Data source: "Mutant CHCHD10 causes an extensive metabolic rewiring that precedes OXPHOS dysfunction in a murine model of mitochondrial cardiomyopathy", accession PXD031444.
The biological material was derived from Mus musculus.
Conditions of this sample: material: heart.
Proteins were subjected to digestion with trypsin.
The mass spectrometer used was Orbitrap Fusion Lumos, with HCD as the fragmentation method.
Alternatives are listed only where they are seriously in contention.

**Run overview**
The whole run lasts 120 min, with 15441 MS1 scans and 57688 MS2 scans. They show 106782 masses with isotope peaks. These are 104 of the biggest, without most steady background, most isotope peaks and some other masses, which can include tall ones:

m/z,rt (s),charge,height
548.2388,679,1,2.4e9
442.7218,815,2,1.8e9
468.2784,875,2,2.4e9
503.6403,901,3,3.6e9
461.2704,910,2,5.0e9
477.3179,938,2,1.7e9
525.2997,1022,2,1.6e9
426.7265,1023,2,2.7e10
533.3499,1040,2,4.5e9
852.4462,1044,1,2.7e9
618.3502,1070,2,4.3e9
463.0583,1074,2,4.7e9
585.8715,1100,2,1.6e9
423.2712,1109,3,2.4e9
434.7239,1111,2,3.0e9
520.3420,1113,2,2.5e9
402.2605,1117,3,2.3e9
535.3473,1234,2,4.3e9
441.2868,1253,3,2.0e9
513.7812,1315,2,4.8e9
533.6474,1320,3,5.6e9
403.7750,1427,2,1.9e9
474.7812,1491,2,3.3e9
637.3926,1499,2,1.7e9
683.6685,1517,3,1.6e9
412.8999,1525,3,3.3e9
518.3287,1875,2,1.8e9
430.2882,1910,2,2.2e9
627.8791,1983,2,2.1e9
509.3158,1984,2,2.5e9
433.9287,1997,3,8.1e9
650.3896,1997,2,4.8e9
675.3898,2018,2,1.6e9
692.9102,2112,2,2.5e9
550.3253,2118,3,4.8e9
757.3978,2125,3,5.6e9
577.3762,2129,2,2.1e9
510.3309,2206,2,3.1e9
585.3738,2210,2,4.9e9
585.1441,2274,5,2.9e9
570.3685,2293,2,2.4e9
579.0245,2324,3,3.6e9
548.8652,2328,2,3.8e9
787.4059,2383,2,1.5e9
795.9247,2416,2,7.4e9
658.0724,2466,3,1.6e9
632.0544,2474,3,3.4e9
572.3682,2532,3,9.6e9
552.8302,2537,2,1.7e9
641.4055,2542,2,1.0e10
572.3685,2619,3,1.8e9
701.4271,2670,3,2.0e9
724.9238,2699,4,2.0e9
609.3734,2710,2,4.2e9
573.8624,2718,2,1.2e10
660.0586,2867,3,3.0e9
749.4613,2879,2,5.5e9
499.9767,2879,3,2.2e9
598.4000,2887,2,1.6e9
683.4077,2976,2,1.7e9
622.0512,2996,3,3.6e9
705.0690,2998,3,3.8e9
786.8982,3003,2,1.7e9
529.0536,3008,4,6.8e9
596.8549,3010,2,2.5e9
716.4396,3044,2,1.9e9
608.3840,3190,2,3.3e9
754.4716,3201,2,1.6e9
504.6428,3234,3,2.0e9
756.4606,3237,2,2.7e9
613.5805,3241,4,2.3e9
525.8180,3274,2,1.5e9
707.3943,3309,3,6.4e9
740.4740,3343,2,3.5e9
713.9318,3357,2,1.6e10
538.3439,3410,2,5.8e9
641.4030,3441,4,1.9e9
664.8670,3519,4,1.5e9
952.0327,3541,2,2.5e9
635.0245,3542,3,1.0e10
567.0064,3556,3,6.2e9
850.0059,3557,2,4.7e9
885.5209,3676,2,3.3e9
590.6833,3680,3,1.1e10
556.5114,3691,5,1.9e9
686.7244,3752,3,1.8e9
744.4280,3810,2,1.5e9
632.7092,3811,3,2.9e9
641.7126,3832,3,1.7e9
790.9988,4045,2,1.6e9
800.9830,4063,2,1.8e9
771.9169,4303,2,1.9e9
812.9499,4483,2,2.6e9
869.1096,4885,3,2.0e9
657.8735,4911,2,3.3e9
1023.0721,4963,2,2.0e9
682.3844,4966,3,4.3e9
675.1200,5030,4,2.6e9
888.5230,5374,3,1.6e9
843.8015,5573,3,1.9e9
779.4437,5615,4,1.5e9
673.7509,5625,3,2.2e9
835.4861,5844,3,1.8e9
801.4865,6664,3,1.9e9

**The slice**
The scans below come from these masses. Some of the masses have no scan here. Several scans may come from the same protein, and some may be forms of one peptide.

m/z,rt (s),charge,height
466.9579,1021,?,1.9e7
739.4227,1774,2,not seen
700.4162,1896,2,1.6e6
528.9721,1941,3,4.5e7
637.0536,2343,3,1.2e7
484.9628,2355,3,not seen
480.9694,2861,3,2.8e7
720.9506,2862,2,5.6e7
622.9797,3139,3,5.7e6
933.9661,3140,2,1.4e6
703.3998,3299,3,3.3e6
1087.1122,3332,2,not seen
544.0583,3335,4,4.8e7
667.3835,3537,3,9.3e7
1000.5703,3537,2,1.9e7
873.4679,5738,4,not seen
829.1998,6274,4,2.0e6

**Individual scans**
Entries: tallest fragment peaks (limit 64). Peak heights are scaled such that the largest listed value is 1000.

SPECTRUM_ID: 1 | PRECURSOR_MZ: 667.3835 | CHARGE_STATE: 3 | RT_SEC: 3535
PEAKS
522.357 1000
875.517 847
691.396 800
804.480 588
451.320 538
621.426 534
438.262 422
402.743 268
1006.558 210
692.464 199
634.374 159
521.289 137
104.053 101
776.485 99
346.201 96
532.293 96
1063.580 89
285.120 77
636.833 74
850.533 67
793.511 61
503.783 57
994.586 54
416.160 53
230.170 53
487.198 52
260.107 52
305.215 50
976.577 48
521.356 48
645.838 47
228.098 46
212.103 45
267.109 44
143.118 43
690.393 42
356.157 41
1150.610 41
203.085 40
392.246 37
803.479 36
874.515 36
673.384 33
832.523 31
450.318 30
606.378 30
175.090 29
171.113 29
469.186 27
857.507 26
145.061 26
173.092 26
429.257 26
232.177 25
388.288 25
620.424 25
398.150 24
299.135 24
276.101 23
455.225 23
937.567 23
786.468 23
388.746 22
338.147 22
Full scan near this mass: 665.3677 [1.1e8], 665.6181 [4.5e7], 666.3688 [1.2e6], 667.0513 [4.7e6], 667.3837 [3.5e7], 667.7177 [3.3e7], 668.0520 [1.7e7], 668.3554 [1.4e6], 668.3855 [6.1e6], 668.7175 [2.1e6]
Fragment matches: 451.320 -> y1 +K(tmtpro), 522.357 -> y2 +A, 621.426 -> y3 +V, 692.464 -> y4 +A, 793.511 -> y5 +T, 850.533 -> y6 +G, 937.567 -> y7 +S, 994.586 -> y8 +G, 392.246 -> b1 +(tmtpro)-S, 521.289 -> b2 +E, 634.374 -> b3 +I, 691.396 -> b4 +G, 804.480 -> b5 +I, 875.517 -> b6 +A, 1006.558 -> b7 +M, 1063.580 -> b8 +G, 1150.610 -> b9 +S, 776.485 -> y5-NH3, 388.746 -> y5-NH3 2+, 832.523 -> y6-H2O, 976.577 -> y8-H2O, 673.384 -> b4-H2O, 786.468 -> b5-H2O, 857.507 -> b6-H2O, 606.378 -> a3, 143.118 -> IG-CO internal, 145.061 -> GS internal, 171.113 -> IG internal, 173.092 -> TA internal, 175.090 -> AM-CO internal, 203.085 -> AM internal, 260.107 -> AMG internal, 276.101 -> MGS internal, 104.053 -> M immonium, 305.215 -> intact tag
Ranked matches:
#1 (tmtpro)-SEIGIAMGSGTAVAK(tmtpro) | near certain

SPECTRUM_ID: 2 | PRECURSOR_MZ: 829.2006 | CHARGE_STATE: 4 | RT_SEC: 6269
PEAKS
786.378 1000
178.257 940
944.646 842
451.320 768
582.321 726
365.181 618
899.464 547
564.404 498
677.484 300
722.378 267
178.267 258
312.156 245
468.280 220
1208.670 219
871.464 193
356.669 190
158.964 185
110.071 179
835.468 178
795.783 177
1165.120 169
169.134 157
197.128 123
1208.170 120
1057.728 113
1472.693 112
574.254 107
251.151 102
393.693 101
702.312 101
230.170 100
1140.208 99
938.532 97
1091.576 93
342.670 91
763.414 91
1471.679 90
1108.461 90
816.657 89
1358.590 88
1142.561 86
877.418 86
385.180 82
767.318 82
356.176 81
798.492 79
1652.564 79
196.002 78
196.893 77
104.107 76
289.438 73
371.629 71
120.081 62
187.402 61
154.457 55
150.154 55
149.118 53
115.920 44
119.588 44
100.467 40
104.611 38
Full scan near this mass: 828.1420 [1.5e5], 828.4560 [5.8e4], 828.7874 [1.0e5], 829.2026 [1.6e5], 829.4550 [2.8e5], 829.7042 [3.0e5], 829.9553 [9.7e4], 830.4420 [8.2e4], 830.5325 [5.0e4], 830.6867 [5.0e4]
Fragment matches: 451.320 -> y1 +K(tmtpro), 564.404 -> y2 +L, 677.484 -> y3 +I, 944.646 -> y6 +PAV, 1057.728 -> y7 +L, 1208.170 -> y18 2+, 468.280 -> b1 +(tmtpro)-Y, 582.321 -> b2 +N, 786.378 -> b4 +M(ox)G, 899.464 -> b5 +L, 1472.693 -> b10, 722.378 -> b4-CH4SO, 835.468 -> b5-CH4SO, 871.464 -> a5, 169.134 -> PV-CO internal, 197.128 -> PV internal, 251.151 -> LH internal, 312.156 -> PVD internal, 574.254 -> PVDFD internal, 702.312 -> PVDFDQ internal, 110.071 -> H immonium, 120.081 -> F immonium, 1208.670 -> y18 2+ 13C
Ranked matches:
#1 (tmtpro)-YNM(ox)GLPVDFDQYNELHLPAVILK(tmtpro) | very likely

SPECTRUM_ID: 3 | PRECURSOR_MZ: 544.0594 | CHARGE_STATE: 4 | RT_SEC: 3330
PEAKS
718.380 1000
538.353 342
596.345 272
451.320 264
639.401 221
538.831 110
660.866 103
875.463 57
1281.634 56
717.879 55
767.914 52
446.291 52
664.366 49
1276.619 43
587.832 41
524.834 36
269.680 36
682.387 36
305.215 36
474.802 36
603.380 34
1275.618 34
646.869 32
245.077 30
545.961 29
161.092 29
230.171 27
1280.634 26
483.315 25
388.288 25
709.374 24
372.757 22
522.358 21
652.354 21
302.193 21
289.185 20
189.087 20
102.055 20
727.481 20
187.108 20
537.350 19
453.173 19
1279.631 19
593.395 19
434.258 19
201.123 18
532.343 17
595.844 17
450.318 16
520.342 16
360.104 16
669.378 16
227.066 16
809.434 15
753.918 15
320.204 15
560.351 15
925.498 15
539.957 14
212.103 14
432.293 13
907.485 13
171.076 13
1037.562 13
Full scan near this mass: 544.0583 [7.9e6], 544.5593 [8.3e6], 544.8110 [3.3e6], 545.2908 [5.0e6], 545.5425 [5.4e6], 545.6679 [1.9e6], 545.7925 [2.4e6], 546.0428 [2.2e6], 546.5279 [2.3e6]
Fragment matches: 451.320 -> y1 +K(tmtpro), 538.353 -> y2 +S, 269.680 -> y2 2+, 639.401 -> y3 +T, 320.204 -> y3 2+, 372.757 -> b4 2+, 446.291 -> b5 2+ +F, 474.802 -> b6 2+ +G, 538.831 -> b7 2+ +Q, 596.345 -> b8 2+ +D, 660.866 -> b9 2+ +E, 718.380 -> b10 2+ +D, 767.914 -> b11 2+ +V, 520.342 -> y2-H2O, 727.481 -> b4-NH3, 587.832 -> b8-NH3 2+, 652.354 -> b9-NH3 2+, 709.374 -> b10-H2O 2+, 809.434 -> b12-H2O 2+, 161.092 -> TS-CO internal, 171.076 -> TS-H2O internal, 189.087 -> TS internal, 201.123 -> VT internal, 227.066 -> DE-H2O internal, 245.077 -> DE internal, 360.104 -> DED internal, 102.055 -> E immonium, 305.215 -> intact tag
Ranked matches:
#1 (tmtpro)-RIGIFGQDEDVTSK(tmtpro) | near certain

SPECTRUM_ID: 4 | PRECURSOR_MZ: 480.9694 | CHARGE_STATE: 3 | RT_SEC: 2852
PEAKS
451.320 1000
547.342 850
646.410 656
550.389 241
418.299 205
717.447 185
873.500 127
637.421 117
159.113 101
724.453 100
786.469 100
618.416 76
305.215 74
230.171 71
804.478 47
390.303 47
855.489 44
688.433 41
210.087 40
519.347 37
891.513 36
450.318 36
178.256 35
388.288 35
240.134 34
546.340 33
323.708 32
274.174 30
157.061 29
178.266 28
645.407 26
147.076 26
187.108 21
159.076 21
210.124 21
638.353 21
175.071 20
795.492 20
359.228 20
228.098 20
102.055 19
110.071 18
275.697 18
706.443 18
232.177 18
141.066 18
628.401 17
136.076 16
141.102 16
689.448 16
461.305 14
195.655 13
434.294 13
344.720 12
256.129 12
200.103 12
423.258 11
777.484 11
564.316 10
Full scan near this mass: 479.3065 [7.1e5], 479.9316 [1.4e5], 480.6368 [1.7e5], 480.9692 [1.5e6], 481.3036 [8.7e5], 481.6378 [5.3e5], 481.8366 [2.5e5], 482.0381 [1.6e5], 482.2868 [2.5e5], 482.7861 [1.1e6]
Fragment matches: 451.320 -> y1 +K(tmtpro), 550.389 -> y2 +V, 275.697 -> y2 2+, 637.421 -> y3 +S, 724.453 -> y4 +S, 795.492 -> y5 +A, 418.299 -> b1 +(tmtpro)-I, 547.342 -> b2 +E, 646.410 -> b3 +V, 717.447 -> b4 +A, 804.478 -> b5 +S, 891.513 -> b6 +S, 434.294 -> y1-NH3, 706.443 -> y4-H2O, 777.484 -> y5-H2O, 628.401 -> b3-H2O, 786.469 -> b5-H2O, 873.500 -> b6-H2O, 390.303 -> a1, 519.347 -> a2, 618.416 -> a3, 689.448 -> a4, 141.066 -> AS-H2O internal, 147.076 -> SS-CO internal, 157.061 -> SS-H2O internal, 159.076 -> AS internal, 159.113 -> SV-CO internal, 175.071 -> SS internal, 187.108 -> SV internal, 102.055 -> E immonium, 305.215 -> intact tag
Ranked matches:
#1 (tmtpro)-IEVASSVK(tmtpro) | near certain

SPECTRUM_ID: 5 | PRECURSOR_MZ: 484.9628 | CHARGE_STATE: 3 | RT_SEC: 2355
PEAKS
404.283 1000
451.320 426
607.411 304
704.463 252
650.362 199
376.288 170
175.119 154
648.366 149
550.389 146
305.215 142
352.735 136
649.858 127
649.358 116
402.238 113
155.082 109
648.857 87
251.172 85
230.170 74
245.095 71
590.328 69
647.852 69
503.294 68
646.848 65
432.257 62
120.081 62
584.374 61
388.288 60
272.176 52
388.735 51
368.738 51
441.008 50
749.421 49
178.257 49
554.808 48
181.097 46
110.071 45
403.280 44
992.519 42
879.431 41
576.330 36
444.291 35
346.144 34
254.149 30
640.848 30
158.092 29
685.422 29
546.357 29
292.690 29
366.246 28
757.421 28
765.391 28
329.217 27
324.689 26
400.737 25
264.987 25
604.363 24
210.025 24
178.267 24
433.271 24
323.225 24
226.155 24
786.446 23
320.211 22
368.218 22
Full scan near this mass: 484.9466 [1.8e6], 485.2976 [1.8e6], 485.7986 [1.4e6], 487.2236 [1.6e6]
Fragment matches: 451.320 -> y1 +K(tmtpro), 550.389 -> y2 +V, 607.411 -> y3 +G, 704.463 -> y4 +P, 352.735 -> y4 2+, 404.283 -> b1 +(tmtpro)-V, 648.366 -> b3 +PM(ox), 749.421 -> b4 +T, 584.374 -> b3-CH4SO, 685.422 -> b4-CH4SO, 376.288 -> a1, 155.082 -> PG internal, 245.095 -> PM(ox) internal, 254.149 -> PGV internal, 346.144 -> PM(ox)T internal, 305.215 -> intact tag
Ranked matches:
#1 (tmtpro)-VPM(ox)TPGVK(tmtpro) | near certain
Further peaks fit a co-eluting peptide: (tmtpro)-RLNDFASAVR [z=3] - 175.119 -> y1, 432.257 -> y4, 503.294 -> y5, 650.362 -> y6, 765.391 -> y7, 879.431 -> y8, 992.519 -> y9

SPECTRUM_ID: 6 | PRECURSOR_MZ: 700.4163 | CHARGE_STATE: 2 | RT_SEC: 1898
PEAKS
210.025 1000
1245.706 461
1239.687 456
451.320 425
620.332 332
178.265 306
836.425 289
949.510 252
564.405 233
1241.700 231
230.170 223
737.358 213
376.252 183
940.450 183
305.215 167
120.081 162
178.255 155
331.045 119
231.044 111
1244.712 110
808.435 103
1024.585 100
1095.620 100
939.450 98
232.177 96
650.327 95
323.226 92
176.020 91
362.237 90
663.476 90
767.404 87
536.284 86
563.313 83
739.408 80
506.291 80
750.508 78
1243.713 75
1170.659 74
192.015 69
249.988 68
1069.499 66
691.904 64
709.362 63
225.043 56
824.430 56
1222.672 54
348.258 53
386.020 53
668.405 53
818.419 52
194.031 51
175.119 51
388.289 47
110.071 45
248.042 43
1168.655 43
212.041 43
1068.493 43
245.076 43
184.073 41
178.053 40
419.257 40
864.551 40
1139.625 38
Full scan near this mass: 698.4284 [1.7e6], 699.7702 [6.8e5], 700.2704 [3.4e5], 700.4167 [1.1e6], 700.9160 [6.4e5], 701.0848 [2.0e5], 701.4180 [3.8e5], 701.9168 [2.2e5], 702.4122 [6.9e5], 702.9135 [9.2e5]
Fragment matches: 451.320 -> y1 +K(tmtpro), 564.405 -> y2 +I, 663.476 -> y3 +V, 750.508 -> y4 +S, 864.551 -> y5 +N, 1024.585 -> y6 +C(cam), 376.252 -> b1 +(tmtpro)-A, 536.284 -> b2 +C(cam), 650.327 -> b3 +N, 737.358 -> b4 +S, 836.425 -> b5 +V, 949.510 -> b6 +I, 818.419 -> b5-H2O, 348.258 -> a1, 709.362 -> a4, 808.435 -> a5, 691.904 -> precursor-NH3 2+, 305.215 -> intact tag
Ranked matches:
#1 (tmtpro)-AC(cam)NSVIK(tmtpro) | near certain

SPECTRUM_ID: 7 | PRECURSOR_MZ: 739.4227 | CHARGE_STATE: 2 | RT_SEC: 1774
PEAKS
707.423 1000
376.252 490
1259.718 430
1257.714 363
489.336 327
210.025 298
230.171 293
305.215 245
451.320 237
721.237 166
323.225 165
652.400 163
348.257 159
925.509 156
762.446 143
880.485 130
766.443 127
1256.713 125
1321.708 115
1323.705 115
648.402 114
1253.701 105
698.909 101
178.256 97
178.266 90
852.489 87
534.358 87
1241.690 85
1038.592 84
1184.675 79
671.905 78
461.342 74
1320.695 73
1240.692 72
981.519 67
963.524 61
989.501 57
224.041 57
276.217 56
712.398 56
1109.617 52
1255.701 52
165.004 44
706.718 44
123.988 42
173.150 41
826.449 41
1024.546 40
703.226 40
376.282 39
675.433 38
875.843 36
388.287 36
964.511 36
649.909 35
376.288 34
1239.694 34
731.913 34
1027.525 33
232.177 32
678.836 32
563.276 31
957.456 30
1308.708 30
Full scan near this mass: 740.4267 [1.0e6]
Fragment matches: 451.320 -> y1 +K(tmtpro), 712.398 -> y3 +NM(ox), 826.449 -> y4 +N, 989.501 -> y5 +Y, 376.252 -> b1 +(tmtpro)-A, 489.336 -> b2 +I, 652.400 -> b3 +Y, 766.443 -> b4 +N, 880.485 -> b5 +N, 1027.525 -> b6 +M(ox), 534.358 -> y2-CH4SO, 648.402 -> y3-CH4SO, 762.446 -> y4-CH4SO, 925.509 -> y5-CH4SO, 1038.592 -> y6-CH4SO, 963.524 -> b6-CH4SO, 348.257 -> a1, 461.342 -> a2, 852.489 -> a5, 707.423 -> precursor-CH4SO 2+, 305.215 -> intact tag
Ranked matches:
#1 (tmtpro)-AIYNNM(ox)K(tmtpro) | near certain

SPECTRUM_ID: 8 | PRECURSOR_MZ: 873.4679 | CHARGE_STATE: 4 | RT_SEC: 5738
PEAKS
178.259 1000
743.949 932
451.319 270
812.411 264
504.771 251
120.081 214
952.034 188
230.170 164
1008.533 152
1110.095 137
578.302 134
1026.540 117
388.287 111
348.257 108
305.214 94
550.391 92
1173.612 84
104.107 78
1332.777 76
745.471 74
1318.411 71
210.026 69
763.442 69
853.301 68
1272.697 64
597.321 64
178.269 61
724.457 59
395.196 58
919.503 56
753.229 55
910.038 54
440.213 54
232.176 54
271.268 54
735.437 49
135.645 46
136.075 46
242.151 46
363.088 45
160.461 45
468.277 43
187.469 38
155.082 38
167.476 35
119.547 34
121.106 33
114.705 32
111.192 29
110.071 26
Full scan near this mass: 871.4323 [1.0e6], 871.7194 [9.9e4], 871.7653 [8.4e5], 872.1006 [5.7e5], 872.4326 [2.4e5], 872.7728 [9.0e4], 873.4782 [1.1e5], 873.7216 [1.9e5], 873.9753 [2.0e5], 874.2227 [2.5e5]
Against scan 4, this peptide measures about 2049.96 Da heavier. Recurring here: that scan's y1, y2 and y4.
Fragment matches: 451.319 -> y1 +K(tmtpro), 550.391 -> y2 +V, 724.457 -> y4 +SS, 743.949 -> y11 2+, 952.034 -> y15 2+, 1110.095 -> y18 2+ +GC(cam)V, 1008.533 -> y25 3+, 468.277 -> b1 +(tmtpro)-Y, 597.321 -> b2 +E, 812.411 -> b4 +TN, 1026.540 -> b6 +LT, 1173.612 -> b7 +F, 735.437 -> y11-NH3 2+, 120.081 -> F immonium, 136.075 -> Y immonium, 305.214 -> intact tag
Ranked matches:
#1 (tmtpro)-YETNLTFVGC(cam)VGMLDPPRIEVASSVK(tmtpro) | very likely

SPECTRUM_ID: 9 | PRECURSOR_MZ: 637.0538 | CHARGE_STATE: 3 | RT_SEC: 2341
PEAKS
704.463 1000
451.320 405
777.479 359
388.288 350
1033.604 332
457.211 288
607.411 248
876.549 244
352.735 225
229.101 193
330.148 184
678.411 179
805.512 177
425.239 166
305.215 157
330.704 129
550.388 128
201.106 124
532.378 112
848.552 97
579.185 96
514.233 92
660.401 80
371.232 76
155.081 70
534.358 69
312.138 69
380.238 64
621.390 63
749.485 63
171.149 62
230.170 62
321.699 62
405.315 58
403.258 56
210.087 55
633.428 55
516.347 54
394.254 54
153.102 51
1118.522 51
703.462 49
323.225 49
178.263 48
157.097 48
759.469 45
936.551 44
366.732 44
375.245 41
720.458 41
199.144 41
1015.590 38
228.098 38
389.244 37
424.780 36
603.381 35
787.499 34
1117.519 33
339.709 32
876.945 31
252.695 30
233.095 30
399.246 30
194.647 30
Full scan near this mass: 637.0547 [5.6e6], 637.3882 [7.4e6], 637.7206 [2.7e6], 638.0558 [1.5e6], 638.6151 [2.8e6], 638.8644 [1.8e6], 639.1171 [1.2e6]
Relative to scan 5, the neutral mass is about 456.27 Da heavier. The peaks in common include that scan's y1, y2, y3, y4 and y4 2+.
Fragment matches: 451.320 -> y1 +K(tmtpro), 550.388 -> y2 +V, 607.411 -> y3 +G, 704.463 -> y4 +P, 352.735 -> y4 2+, 805.512 -> y5 +T, 403.258 -> y5 2+, 936.551 -> y6 +M, 1033.604 -> y7 +P, 157.097 -> b2 +VG, 777.479 -> b5 +STK(tmtpro), 389.244 -> b5 2+, 876.549 -> b6 +V, 532.378 -> y2-H2O, 787.499 -> y5-H2O, 394.254 -> y5-H2O 2+, 1015.590 -> y7-H2O, 759.469 -> b5-H2O, 380.238 -> b5-H2O 2+, 749.485 -> a5, 848.552 -> a6, 155.081 -> PG internal, 201.106 -> PM-CO internal, 229.101 -> PM internal, 233.095 -> MT internal, 312.138 -> PMT-H2O internal, 330.148 -> PMT internal, 516.347 -> TK(tmtpro)-H2O internal, 534.358 -> TK(tmtpro) internal, 603.381 -> STK(tmtpro)-H2O internal, 621.390 -> STK(tmtpro) internal, 633.428 -> TK(tmtpro)V internal, 678.411 -> GSTK(tmtpro) internal, 720.458 -> STK(tmtpro)V internal, 305.215 -> intact tag
Ranked matches:
#1 VGSTK(tmtpro)VPMTPGVK(tmtpro) | near certain

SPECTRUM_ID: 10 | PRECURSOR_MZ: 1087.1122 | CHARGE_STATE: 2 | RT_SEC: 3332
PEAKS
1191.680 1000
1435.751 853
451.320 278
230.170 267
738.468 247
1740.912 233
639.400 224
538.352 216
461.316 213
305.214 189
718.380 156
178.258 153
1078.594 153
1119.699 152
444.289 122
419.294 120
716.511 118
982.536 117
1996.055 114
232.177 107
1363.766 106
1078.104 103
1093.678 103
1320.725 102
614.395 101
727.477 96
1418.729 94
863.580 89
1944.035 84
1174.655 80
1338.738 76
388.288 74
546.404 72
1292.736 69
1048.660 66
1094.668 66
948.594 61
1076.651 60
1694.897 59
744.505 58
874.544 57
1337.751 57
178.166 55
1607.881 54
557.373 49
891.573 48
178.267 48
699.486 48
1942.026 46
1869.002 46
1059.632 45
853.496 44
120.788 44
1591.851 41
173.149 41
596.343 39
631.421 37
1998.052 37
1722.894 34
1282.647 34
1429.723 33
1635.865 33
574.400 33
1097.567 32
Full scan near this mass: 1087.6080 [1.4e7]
Same neutral mass as scan 3, at another charge and at about the same time. Shared peaks include that scan's b8 2+, b10 2+, y1, y2 and y3.
Fragment matches: 451.320 -> y1 +K(tmtpro), 538.352 -> y2 +S, 639.400 -> y3 +T, 738.468 -> y4 +V, 853.496 -> y5 +D, 982.536 -> y6 +E, 1097.567 -> y7 +D, 1282.647 -> y9 +GQ, 1429.723 -> y10 +F, 461.316 -> b1 +(tmtpro)-R, 574.400 -> b2 +I, 631.421 -> b3 +G, 744.505 -> b4 +I, 891.573 -> b5 +F, 948.594 -> b6 +G, 1076.651 -> b7 +Q, 1191.680 -> b8 +D, 596.343 -> b8 2+, 1320.725 -> b9 +E, 1435.751 -> b10 +D, 718.380 -> b10 2+, 1635.865 -> b12 +VT, 1722.894 -> b13 +S, 1694.897 -> y13-H2O, 557.373 -> b2-NH3, 614.395 -> b3-NH3, 727.477 -> b4-NH3, 874.544 -> b5-NH3, 1059.632 -> b7-NH3, 1174.655 -> b8-NH3, 1418.729 -> b10-NH3, 546.404 -> a2, 716.511 -> a4, 863.580 -> a5, 1048.660 -> a7, 1292.736 -> a9, 1607.881 -> a12, 1078.104 -> precursor-H2O 2+, 1078.594 -> precursor-NH3 2+, 305.214 -> intact tag
Ranked matches:
#1 (tmtpro)-RIGIFGQDEDVTSK(tmtpro) | near certain

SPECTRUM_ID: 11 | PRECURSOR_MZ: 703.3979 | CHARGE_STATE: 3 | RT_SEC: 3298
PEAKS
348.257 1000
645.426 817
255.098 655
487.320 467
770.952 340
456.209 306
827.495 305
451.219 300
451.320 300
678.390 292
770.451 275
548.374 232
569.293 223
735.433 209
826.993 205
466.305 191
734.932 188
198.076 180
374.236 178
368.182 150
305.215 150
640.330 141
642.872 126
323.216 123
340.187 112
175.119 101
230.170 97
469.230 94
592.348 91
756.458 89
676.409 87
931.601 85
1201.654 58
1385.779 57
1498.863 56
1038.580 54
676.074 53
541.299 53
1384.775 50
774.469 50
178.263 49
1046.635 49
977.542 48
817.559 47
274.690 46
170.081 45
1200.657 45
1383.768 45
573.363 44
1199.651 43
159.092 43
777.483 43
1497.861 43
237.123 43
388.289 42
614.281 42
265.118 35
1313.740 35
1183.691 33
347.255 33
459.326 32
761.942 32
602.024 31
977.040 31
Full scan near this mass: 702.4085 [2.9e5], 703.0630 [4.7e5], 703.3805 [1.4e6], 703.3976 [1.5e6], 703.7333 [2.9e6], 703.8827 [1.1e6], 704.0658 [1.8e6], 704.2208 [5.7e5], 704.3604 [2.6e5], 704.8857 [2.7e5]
Fragment matches: 175.119 -> y1 +R, 817.559 -> y4 +PLK(tmtpro), 931.601 -> y5 +N, 466.305 -> y5 2+, 1046.635 -> y6 +D, 1183.691 -> y7 +H, 592.348 -> y7 2+, 642.872 -> y8 2+ +T, 678.390 -> y9 2+ +A, 734.932 -> y10 2+ +L, 770.451 -> y11 2+ +A, 826.993 -> y12 2+ +L, 456.209 -> b1 +(tmtpro)-C(triox), 569.293 -> b2 +L, 640.330 -> b3 +A, 761.942 -> y11-NH3 2+, 541.299 -> a2, 305.215 -> intact tag, 735.433 -> y10 2+ 13C, 770.952 -> y11 2+ 13C, 827.495 -> y12 2+ 13C
Ranked matches:
#1 (tmtpro)-C(triox)LALATHDNPLK(tmtpro)R | very likely

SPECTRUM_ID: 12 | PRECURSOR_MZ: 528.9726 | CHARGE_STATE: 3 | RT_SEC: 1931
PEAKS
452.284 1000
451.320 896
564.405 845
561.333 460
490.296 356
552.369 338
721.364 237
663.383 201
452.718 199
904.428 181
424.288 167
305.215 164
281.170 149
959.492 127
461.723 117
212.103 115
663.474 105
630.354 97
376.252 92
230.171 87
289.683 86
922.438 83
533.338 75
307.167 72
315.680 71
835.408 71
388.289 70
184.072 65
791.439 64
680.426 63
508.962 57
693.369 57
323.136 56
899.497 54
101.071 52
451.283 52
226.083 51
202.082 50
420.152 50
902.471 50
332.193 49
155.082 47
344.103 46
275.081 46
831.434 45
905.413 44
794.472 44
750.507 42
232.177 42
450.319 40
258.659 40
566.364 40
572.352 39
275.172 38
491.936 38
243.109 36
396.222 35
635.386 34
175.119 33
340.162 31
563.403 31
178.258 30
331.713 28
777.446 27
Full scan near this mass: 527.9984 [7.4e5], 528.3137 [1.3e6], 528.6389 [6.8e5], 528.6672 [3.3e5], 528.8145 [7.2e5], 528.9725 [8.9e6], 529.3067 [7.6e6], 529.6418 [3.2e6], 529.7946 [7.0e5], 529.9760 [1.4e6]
Relative to scan 6, this peptide measures about 185.08 Da heavier. Shared peaks include that scan's b1, y1, y2, y3 and y4. Shifted by that mass: that scan's b2 to 721.364 (b4 here), b3 to 835.408 (b5 here), b4 to 922.438 (b6 here).
Fragment matches: 451.320 -> y1 +K(tmtpro), 564.405 -> y2 +I, 663.474 -> y3 +V, 750.507 -> y4 +S, 376.252 -> b1 +(tmtpro)-A, 490.296 -> b2 +N, 561.333 -> b3 +A, 721.364 -> b4 +C(cam), 835.408 -> b5 +N, 922.438 -> b6 +S, 904.428 -> b6-H2O, 905.413 -> b6-NH3, 533.338 -> a3, 693.369 -> a4, 184.072 -> NS-H2O internal, 202.082 -> NS internal, 275.081 -> C(cam)N internal, 305.215 -> intact tag
Ranked matches:
#1 (tmtpro)-ANAC(cam)NSVIK(tmtpro) | near certain

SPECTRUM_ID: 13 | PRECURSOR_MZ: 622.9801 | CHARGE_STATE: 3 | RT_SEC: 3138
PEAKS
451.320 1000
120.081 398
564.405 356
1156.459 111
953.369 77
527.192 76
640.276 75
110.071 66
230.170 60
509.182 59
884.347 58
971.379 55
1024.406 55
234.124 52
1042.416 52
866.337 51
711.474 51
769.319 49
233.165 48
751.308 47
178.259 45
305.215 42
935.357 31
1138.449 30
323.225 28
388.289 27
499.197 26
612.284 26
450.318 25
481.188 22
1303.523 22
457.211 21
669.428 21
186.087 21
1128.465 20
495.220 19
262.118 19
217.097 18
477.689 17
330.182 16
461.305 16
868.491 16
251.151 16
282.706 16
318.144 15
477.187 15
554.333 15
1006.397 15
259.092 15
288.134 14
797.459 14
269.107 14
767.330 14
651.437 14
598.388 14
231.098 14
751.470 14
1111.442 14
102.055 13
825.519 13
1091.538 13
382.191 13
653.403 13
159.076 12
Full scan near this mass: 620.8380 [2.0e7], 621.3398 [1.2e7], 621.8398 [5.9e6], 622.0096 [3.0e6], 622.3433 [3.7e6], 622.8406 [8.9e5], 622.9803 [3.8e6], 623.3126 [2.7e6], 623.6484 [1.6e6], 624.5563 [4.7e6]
Fragment matches: 451.320 -> y1 +K(tmtpro), 564.405 -> y2 +I, 282.706 -> y2 2+, 711.474 -> y3 +F, 825.519 -> y4 +N, 259.092 -> b2 +EE, 527.192 -> b4 +MH, 640.276 -> b5 +L, 769.319 -> b6 +E, 884.347 -> b7 +D, 971.379 -> b8 +S, 1042.416 -> b9 +A, 1156.459 -> b10 +N, 1303.523 -> b11 +F, 509.182 -> b4-H2O, 751.308 -> b6-H2O, 866.337 -> b7-H2O, 953.369 -> b8-H2O, 477.187 -> b8-H2O 2+, 1024.406 -> b9-H2O, 1138.449 -> b10-H2O, 102.055 -> a1, 231.098 -> a2, 499.197 -> a4, 612.284 -> a5, 1128.465 -> a10, 159.076 -> SA internal, 186.087 -> AN internal, 234.124 -> NF-CO internal, 251.151 -> HL internal, 262.118 -> NF internal, 269.107 -> MH internal, 382.191 -> MHL internal, 495.220 -> HLED internal, 110.071 -> H immonium, 120.081 -> F immonium, 305.215 -> intact tag, 477.689 -> b8-H2O 2+ 13C
Ranked matches:
#1 EEMHLEDSANFIK(tmtpro) | near certain

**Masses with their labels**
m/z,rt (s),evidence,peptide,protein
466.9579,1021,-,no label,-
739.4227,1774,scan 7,(tmtpro)-AIYNNM(ox)K(tmtpro),Atp2a2 (or a close relative)
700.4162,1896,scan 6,(tmtpro)-AC(cam)NSVIK(tmtpro),Atp2a2 (or a close relative)
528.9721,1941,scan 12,(tmtpro)-ANAC(cam)NSVIK(tmtpro),Atp2a2
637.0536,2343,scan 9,VGSTK(tmtpro)VPMTPGVK(tmtpro),Atp2a2
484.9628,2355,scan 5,(tmtpro)-VPM(ox)TPGVK(tmtpro),Atp2a2
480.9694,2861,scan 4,(tmtpro)-IEVASSVK(tmtpro),Atp2a2
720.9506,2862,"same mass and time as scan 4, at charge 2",(tmtpro)-IEVASSVK(tmtpro),Atp2a2
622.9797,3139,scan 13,EEMHLEDSANFIK(tmtpro),Atp2a2
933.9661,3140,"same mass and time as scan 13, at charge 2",EEMHLEDSANFIK(tmtpro),Atp2a2
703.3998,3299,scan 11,(tmtpro)-C(triox)LALATHDNPLK(tmtpro)R,Atp2a2
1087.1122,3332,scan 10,(tmtpro)-RIGIFGQDEDVTSK(tmtpro),Atp2a2
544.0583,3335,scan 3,(tmtpro)-RIGIFGQDEDVTSK(tmtpro),Atp2a2
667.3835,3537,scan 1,(tmtpro)-SEIGIAMGSGTAVAK(tmtpro),Atp2a2
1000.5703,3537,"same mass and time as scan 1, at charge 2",(tmtpro)-SEIGIAMGSGTAVAK(tmtpro),Atp2a2
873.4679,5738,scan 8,(tmtpro)-YETNLTFVGC(cam)VGMLDPPRIEVASSVK(tmtpro),Atp2a2
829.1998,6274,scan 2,(tmtpro)-YNM(ox)GLPVDFDQYNELHLPAVILK(tmtpro),Arhgap1

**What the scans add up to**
- Scans 1, 3, 4, 5, 6, 7, 8, 9, 10, 11, 12 and 13: 11 peptides of Sarcoplasmic/endoplasmic reticulum calcium ATPase 2 (Atp2a2, O55143). These scans cover residues 468-476, 529-541, 560-611, 637-650, 713-727 and 751-757 of its 1044 residues. 2 of the peptides could also come from a close relative.